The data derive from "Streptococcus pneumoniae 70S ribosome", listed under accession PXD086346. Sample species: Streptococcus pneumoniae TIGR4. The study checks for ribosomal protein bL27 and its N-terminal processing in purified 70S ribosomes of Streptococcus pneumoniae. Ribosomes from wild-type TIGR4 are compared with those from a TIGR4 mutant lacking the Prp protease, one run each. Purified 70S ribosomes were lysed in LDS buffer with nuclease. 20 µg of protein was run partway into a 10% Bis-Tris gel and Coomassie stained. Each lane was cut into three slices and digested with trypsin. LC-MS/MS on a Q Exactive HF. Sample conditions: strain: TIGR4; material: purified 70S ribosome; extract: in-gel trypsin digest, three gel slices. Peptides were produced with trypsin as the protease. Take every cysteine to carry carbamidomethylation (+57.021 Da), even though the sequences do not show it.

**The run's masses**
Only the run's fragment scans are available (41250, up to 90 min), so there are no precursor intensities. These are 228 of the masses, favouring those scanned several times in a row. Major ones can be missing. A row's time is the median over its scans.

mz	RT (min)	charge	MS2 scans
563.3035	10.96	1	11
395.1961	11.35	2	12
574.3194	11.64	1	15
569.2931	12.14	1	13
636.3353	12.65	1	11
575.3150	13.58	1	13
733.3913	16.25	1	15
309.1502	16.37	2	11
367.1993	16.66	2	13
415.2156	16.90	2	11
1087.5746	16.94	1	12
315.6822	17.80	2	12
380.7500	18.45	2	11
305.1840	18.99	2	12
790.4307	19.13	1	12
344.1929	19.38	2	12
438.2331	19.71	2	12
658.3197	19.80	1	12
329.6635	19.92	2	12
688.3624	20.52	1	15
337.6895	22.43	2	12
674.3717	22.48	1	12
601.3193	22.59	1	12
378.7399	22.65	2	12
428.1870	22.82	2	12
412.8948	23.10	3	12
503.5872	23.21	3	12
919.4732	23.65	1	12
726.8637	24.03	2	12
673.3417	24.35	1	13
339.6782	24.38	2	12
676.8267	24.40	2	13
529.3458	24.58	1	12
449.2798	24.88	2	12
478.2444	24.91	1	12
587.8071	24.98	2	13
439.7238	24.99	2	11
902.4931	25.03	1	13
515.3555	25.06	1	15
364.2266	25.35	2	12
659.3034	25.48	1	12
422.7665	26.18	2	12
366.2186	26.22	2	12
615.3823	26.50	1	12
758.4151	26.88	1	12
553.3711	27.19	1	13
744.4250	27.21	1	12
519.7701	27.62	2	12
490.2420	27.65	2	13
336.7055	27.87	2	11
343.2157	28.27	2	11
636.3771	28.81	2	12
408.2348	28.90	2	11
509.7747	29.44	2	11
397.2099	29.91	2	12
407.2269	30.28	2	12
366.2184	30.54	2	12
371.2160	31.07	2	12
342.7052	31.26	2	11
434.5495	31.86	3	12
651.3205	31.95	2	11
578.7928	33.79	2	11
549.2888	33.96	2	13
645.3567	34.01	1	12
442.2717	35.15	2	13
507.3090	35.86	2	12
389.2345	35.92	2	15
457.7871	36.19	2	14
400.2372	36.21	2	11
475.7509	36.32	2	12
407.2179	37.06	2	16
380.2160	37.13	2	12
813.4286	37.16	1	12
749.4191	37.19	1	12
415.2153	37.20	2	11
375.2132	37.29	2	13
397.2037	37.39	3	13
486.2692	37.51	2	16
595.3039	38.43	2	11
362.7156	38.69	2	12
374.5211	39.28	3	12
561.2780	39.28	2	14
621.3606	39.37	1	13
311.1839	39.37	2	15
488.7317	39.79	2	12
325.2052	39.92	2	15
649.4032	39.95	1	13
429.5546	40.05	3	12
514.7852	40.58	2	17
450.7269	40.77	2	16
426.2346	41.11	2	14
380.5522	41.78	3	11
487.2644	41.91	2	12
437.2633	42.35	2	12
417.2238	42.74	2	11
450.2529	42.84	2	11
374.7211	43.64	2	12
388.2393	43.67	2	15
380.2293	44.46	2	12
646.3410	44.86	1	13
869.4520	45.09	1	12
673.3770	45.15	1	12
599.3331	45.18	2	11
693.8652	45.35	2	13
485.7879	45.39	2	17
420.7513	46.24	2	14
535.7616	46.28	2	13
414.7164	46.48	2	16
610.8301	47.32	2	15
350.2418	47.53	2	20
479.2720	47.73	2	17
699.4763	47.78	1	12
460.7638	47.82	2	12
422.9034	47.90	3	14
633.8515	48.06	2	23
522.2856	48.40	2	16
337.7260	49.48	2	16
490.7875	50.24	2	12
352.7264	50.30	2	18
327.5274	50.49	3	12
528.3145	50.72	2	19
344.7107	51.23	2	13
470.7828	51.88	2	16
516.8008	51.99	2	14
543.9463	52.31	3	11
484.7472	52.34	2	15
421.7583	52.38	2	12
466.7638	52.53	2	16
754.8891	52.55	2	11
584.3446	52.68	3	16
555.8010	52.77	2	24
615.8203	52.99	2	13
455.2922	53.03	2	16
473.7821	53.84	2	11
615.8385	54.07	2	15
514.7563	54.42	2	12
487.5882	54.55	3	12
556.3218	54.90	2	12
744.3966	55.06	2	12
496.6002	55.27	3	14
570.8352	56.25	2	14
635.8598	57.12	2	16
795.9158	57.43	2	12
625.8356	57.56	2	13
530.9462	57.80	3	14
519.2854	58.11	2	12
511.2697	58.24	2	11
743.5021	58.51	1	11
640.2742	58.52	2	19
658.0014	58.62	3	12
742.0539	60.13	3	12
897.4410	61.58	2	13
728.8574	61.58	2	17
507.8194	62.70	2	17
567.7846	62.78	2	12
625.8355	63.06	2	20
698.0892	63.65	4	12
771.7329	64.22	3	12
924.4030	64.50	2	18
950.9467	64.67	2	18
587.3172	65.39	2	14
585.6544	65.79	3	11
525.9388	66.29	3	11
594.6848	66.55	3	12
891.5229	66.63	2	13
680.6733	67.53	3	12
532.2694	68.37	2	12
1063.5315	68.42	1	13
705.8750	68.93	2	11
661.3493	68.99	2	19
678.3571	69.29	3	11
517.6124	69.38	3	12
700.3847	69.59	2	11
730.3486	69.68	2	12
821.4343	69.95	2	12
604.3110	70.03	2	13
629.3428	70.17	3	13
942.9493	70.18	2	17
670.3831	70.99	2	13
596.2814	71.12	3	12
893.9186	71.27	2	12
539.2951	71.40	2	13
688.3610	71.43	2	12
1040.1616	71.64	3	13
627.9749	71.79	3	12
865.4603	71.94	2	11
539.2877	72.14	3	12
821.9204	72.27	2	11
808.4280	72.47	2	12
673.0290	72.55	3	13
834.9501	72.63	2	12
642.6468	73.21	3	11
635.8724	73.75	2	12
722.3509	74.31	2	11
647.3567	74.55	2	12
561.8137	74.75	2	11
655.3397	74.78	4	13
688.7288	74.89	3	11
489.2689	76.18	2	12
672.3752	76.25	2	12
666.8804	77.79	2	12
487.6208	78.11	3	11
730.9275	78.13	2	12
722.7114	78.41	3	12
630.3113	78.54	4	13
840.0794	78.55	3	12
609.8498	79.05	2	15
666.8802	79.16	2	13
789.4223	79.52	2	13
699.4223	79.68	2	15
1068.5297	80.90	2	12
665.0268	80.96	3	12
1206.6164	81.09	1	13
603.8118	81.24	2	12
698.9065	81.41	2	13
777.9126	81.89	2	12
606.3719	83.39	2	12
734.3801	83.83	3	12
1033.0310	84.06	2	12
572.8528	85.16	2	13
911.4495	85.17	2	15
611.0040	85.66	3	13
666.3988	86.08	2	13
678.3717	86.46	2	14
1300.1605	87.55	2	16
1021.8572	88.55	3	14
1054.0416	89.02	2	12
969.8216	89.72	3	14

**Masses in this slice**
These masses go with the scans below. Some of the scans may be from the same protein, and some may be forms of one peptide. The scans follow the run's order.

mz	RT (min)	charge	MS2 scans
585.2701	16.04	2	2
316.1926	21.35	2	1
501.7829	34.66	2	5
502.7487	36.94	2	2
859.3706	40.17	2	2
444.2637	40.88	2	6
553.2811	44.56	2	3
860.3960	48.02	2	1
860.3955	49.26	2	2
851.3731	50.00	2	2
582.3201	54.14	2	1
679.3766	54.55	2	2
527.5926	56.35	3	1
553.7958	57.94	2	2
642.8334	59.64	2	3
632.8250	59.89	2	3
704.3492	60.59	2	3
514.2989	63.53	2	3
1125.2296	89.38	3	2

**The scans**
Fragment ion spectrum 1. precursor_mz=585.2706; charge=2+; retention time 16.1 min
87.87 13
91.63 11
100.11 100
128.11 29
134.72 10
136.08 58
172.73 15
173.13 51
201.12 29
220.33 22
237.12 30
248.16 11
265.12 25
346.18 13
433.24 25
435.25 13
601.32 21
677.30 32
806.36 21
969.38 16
Marked peaks: 136.08 [immonium Y], 173.13 [a2], 201.12 [b2], 237.12 [int TY-CO], 248.16 [y2], 265.12 [int TY], 346.18 [b3-H2O], 433.24 [y4], 677.30 [y6], 806.36 [y7]
Shortlist: {"VTYEEDGQTK": "very high, 99%"}
Protein: endopeptidase La (SP_1967, A0A0H2URQ4)

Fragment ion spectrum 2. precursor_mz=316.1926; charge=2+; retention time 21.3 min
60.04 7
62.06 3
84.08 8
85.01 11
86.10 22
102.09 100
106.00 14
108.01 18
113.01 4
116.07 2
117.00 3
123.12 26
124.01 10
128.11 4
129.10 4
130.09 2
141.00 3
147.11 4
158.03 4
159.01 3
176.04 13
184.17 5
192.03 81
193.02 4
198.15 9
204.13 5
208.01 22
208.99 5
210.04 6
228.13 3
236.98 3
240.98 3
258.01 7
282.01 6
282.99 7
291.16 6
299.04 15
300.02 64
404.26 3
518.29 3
Marked peaks: 84.08 [immonium K-NH3], 86.10 [immonium L/I], 129.10 [y1-H2O], 130.09 [y1-NH3], 147.11 [y1], 204.13 [y2], 228.13 [b3], 404.26 [y4], 518.29 [y6]
Shortlist: {"LGGVTGK": "low, 45%", "anything else": "low, 55%"}
Protein: UDP-glucose 6-dehydrogenase (A5N45_14525, A0AA44S516), if the peptide is right

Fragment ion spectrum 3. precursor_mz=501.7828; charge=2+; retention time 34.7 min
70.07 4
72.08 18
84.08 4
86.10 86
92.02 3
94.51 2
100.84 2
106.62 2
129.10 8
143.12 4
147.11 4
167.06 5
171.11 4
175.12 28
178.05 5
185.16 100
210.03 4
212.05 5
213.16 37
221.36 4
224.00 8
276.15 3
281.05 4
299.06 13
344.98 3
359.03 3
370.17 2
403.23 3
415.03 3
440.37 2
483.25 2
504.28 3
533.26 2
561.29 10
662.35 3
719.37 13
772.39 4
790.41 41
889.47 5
Marked peaks: 72.08 [immonium V], 86.10 [immonium L/I], 143.12 [int VA-CO], 171.11 [int VA], 175.12 [y1], 185.16 [a2], 213.16 [b2], 403.23 [y3], 504.28 [y4], 561.29 [y5], 662.35 [y6], 719.37 [y7], 772.39 [y8-H2O], 790.41 [y8], 889.47 [y9]
Shortlist: {"IVAGTGTIDR": "very high, 99%"}
Protein: endopeptidase La (SP_1967, A0A0H2URQ4)

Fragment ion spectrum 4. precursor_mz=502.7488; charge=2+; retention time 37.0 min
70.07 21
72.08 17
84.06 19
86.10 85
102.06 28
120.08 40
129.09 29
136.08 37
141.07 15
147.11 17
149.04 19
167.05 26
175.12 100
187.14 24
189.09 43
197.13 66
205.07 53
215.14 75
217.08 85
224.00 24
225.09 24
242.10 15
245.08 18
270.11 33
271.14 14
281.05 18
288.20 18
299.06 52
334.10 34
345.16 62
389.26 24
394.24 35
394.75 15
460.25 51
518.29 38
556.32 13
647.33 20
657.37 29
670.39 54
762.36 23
Marked peaks: 86.10 [immonium L/I], 102.06 [a1], 175.12 [y1], 215.14 [a2], 288.20 [y2], 389.26 [y3], 518.29 [y4], 647.33 [y5], 762.36 [y6]
Shortlist: {"EIDEETIR": "very high, 99%"}
Protein: Formate acetyltransferase (pfl, A0A0H2UNL5)

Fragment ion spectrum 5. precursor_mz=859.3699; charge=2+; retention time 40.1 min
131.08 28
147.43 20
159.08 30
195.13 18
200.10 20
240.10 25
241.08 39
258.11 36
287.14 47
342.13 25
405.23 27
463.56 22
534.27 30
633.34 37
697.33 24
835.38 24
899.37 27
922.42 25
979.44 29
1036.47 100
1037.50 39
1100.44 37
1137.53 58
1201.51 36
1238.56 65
Marked peaks: 131.08 [a2], 159.08 [b2], 287.14 [b3], 405.23 [y3-CH4SO], 633.34 [y5-CH4SO], 697.33 [y5], 979.44 [y9-CH4SO], 1036.47 [y10-CH4SO], 1201.51 [y11], 1238.56 [y12-CH4SO]
Shortlist: {"SAQETTGGSSDVEFM(ox)R": "high, 90%"}
Protein: endopeptidase La (SP_1967, A0A0H2URQ4)

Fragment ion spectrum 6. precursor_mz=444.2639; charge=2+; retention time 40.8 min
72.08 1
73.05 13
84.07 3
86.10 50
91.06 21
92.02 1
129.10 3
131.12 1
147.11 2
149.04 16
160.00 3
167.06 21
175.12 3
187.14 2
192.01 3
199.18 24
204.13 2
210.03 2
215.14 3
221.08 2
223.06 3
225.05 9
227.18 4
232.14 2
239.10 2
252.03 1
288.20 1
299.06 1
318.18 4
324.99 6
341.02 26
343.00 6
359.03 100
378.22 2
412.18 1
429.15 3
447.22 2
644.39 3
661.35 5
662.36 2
Marked peaks: 86.10 [immonium L/I], 129.10 [y1-H2O], 147.11 [y1], 199.18 [a2], 204.13 [y2], 227.18 [b2], 318.18 [y3], 447.22 [y4], 661.35 [y6]
Shortlist: {"IITLENGK": "very high, 99%"}
Protein: endopeptidase La (SP_1967, A0A0H2URQ4)

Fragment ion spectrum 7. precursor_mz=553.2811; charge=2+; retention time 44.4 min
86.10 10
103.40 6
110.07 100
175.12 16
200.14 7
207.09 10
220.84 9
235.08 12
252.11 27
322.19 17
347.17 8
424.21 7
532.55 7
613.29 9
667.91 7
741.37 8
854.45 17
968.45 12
Marked peaks: 86.10 [immonium L/I], 110.07 [immonium H], 175.12 [y1], 235.08 [b2-NH3], 252.11 [b2], 741.37 [y6], 854.45 [y7]
Shortlist: {"HNIQYFGAR": "high, 90%"}
Protein: Formate acetyltransferase (pfl, A0A0H2UNL5)

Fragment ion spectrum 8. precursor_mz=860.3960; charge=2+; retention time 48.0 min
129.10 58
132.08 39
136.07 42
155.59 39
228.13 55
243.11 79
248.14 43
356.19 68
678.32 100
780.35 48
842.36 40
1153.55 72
Marked peaks: 129.10 [y1-H2O], 136.07 [immonium Y], 228.13 [b2], 356.19 [b3], 678.32 [y6]
Shortlist: {"INQFYM(ox)QTSQNMAK": "low, 60%", "anything else": "low, 40%"}
Protein: endopeptidase La (SP_1967, A0A0H2URQ4), if the peptide is right

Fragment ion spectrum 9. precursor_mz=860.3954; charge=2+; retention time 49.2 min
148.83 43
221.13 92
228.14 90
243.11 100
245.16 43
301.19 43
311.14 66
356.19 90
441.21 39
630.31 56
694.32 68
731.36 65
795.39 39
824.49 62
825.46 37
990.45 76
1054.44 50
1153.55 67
Marked peaks: 228.14 [b2], 356.19 [b3], 694.32 [y6]
Shortlist: {"INQFYMQTSQNM(ox)AK": "very low, 35%", "INQFYM(ox)QTSQNMAK": "very low, 25%", "anything else": "low, 40%"}
The fragments leave the site open.
Protein: endopeptidase La (SP_1967, A0A0H2URQ4), if the peptide is right

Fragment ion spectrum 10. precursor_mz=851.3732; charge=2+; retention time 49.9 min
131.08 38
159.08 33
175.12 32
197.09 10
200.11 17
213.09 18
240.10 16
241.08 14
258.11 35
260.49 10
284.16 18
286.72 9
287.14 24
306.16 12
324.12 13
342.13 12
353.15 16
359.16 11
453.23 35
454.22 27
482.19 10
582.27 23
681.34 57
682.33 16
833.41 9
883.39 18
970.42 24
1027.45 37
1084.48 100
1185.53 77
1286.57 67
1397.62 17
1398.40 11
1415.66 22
Relative to scan 5, the neutral mass is about 15.99 Da lighter. Shared peaks include scan 5's b2 and b3. Shifted by that mass: scan 5's y5 to 681.34, y11 to 1185.53.
Marked peaks: 131.08 [a2], 159.08 [b2], 175.12 [y1], 240.10 [int QE-H2O], 258.11 [int QE], 287.14 [b3], 306.16 [y2], 453.23 [y3], 582.27 [y4], 681.34 [y5], 883.39 [y7], 970.42 [y8], 1027.45 [y9], 1084.48 [y10], 1185.53 [y11], 1286.57 [y12], 1397.62 [y13-H2O]
Shortlist: {"SAQETTGGSSDVEFMR": "very high, 99%"}
Protein: endopeptidase La (SP_1967, A0A0H2URQ4)

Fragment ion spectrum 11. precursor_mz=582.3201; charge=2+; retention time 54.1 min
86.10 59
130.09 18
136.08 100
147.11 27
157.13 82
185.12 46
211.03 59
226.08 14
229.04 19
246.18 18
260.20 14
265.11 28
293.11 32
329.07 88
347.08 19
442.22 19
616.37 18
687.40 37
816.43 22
Marked peaks: 86.10 [immonium L/I], 130.09 [y1-NH3], 136.08 [immonium Y], 147.11 [y1], 157.13 [a2], 246.18 [y2], 265.11 [int YE-CO], 293.11 [int YE], 616.37 [y6], 687.40 [y7], 816.43 [y8]
Shortlist: {"ALYEAGVDVVK": "high, 90%"}
Protein: Inosine-5'-monophosphate dehydrogenase (guaB, A0A0H2USM1)

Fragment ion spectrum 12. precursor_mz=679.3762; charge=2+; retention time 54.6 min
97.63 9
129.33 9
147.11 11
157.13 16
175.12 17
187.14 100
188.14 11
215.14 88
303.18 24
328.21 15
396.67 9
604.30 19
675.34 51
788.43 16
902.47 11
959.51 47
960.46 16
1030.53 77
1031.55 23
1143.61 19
Marked peaks: 175.12 [y1], 187.14 [a2], 215.14 [b2], 303.18 [y3], 604.30 [y6], 675.34 [y7], 788.43 [y8], 902.47 [y9], 1030.53 [y11], 1143.61 [y12]
Shortlist: {"TLIAGNIATAEGAR": "very high, 99%"}
Protein: Inosine-5'-monophosphate dehydrogenase (guaB, A0A0H2USM1)

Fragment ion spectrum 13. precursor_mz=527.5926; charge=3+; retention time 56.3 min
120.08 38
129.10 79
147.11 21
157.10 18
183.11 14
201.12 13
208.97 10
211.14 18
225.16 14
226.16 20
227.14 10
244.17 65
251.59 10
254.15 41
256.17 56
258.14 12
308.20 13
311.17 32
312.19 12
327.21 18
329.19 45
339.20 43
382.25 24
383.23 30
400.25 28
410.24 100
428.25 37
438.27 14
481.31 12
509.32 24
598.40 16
Marked peaks: -
Shortlist: unknown

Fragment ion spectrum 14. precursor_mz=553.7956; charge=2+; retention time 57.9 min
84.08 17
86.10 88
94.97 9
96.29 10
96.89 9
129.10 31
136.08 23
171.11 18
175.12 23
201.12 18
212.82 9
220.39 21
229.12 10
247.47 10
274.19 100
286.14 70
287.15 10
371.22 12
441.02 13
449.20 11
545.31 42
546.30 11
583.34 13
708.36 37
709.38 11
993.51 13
Marked peaks: 86.10 [immonium L/I], 136.08 [immonium Y], 171.11 [b2], 175.12 [y1], 274.19 [y2], 286.14 [b3], 545.31 [y5], 708.36 [y6], 993.51 [y9]
Shortlist: {"LGDLYGVDVR": "very high, 99%"}
Protein: Formate acetyltransferase (pfl, A0A0H2UNL5)

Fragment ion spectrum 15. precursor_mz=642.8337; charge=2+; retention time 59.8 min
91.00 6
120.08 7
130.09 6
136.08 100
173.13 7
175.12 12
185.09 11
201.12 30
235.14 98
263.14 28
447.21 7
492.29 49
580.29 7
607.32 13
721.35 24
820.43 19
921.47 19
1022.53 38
Marked peaks: 120.08 [immonium F], 136.08 [immonium Y], 173.13 [int VT-CO], 175.12 [y1], 201.12 [int VT], 235.14 [a2], 263.14 [b2], 447.21 [b4-H2O], 492.29 [y4], 607.32 [y5], 721.35 [y6], 820.43 [y7], 921.47 [y8], 1022.53 [y9]
Shortlist: {"YVTTVNDGIFR": "very high, 99%"}
Protein: Formate acetyltransferase (pfl, A0A0H2UNL5)

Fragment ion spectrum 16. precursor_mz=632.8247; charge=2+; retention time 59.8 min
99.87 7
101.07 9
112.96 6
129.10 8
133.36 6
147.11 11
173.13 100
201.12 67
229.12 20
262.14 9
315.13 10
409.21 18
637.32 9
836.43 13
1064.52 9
Marked peaks: 101.07 [immonium Q], 129.10 [y1-H2O], 147.11 [y1], 173.13 [a2], 201.12 [b2], 229.12 [int VE], 262.14 [y2], 315.13 [int AQD], 409.21 [y3], 637.32 [y5], 836.43 [y7], 1064.52 [y9]
Shortlist: {"TVVEAQDIFDK": "very high, 99%"}
Protein: Formate acetyltransferase (pfl, A0A0H2UNL5)

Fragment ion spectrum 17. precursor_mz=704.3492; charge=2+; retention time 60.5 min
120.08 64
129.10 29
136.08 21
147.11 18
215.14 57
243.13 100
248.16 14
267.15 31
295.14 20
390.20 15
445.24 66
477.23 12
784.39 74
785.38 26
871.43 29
Marked peaks: 120.08 [immonium F], 129.10 [y1-H2O], 147.11 [y1], 215.14 [a2], 243.13 [b2], 267.15 [int FF-CO], 295.14 [int FF], 390.20 [b3], 445.24 [y4], 784.39 [y8], 871.43 [y9]
Shortlist: {"LEFFSPGANPSNK": "very high, 99%"}
Protein: Formate acetyltransferase (pfl, A0A0H2UNL5)

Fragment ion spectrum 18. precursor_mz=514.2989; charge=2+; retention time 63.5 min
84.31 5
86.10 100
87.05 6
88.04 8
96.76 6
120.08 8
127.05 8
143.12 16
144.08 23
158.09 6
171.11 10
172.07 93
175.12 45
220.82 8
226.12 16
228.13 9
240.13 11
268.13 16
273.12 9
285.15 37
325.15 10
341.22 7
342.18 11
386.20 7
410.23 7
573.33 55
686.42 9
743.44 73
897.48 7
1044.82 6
Marked peaks: 86.10 [immonium L/I], 87.05 [a1], 88.04 [immonium D], 143.12 [int GI-CO], 144.08 [a2], 158.09 [y1-NH3], 171.11 [int GI], 172.07 [b2], 175.12 [y1], 228.13 [int GIG], 268.13 [b3-NH3], 273.12 [y2-NH3], 285.15 [b3], 325.15 [b4-NH3], 341.22 [int GIGI], 342.18 [b4], 386.20 [y3-NH3], 573.33 [y5], 686.42 [y6], 743.44 [y7]
Shortlist: {"NGIGIGLIDR": "very high, 99%"}
Protein: endopeptidase La (SP_1967, A0A0H2URQ4)

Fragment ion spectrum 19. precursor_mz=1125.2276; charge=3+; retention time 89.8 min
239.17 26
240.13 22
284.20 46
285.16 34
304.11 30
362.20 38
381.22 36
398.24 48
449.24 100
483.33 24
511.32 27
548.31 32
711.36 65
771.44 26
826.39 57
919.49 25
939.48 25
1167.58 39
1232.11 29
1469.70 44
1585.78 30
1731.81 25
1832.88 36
Marked peaks: 284.20 [b3], 285.16 [int AVN], 304.11 [int SDT], 362.20 [y3], 381.22 [b4-NH3], 398.24 [b4], 449.24 [y4], 483.33 [a5], 511.32 [b5], 548.31 [y5], 711.36 [y6], 826.39 [y7], 939.48 [y8], 1167.58 [y10], 1832.88 [y16]
Shortlist: {"GILNISDTVTAVNDQTFDSSKDLIDYVSSQK": "high, 90%"}
Protein: endopeptidase La (SP_1967, A0A0H2URQ4)

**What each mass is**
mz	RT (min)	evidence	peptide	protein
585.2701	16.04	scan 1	VTYEEDGQTK	endopeptidase La (A0A0H2URQ4)
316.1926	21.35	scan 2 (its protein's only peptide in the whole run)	LGGVTGK (only a guess)	UDP-glucose 6-dehydrogenase (A0AA44S516), if the peptide is right (rests on one peptide)
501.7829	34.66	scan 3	IVAGTGTIDR	endopeptidase La (A0A0H2URQ4)
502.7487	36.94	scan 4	EIDEETIR	pfl
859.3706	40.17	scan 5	SAQETTGGSSDVEFM(ox)R	endopeptidase La (A0A0H2URQ4)
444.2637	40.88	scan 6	IITLENGK	endopeptidase La (A0A0H2URQ4)
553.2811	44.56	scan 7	HNIQYFGAR	pfl
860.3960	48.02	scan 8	INQFYM(ox)QTSQNMAK (uncertain)	endopeptidase La (A0A0H2URQ4), if the peptide is right
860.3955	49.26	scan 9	INQFYMQTSQNM(ox)AK (only a guess)	endopeptidase La (A0A0H2URQ4), if the peptide is right
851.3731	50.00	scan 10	SAQETTGGSSDVEFMR	endopeptidase La (A0A0H2URQ4)
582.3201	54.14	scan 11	ALYEAGVDVVK	guaB
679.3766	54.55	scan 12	TLIAGNIATAEGAR	guaB
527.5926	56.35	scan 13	no label	-
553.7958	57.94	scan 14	LGDLYGVDVR	pfl
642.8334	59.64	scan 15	YVTTVNDGIFR	pfl
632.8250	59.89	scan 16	TVVEAQDIFDK	pfl
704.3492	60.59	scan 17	LEFFSPGANPSNK	pfl
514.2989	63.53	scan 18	NGIGIGLIDR	endopeptidase La (A0A0H2URQ4)
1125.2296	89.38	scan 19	GILNISDTVTAVNDQTFDSSKDLIDYVSSQK	endopeptidase La (A0A0H2URQ4)

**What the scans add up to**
- Scans 1, 3, 5, 6, 10, 18 and 19: 6 peptides of endopeptidase La (SP_1967, A0A0H2URQ4). These scans cover residues 84-99, 144-174, 181-190, 196-213 and 256-265 of its 345 residues. Scans 8 and 9 may belong here too.
- Scans 4, 7, 14, 15, 16 and 17: 6 peptides of Formate acetyltransferase (pfl, A0A0H2UNL5). These scans cover residues 5-15, 143-153, 208-215, 233-242, 429-437 and 640-652 of its 774 residues.
- Scans 11 and 12: 2 peptides of Inosine-5'-monophosphate dehydrogenase (guaB, A0A0H2USM1). These scans cover residues 277-301 of its 492 residues.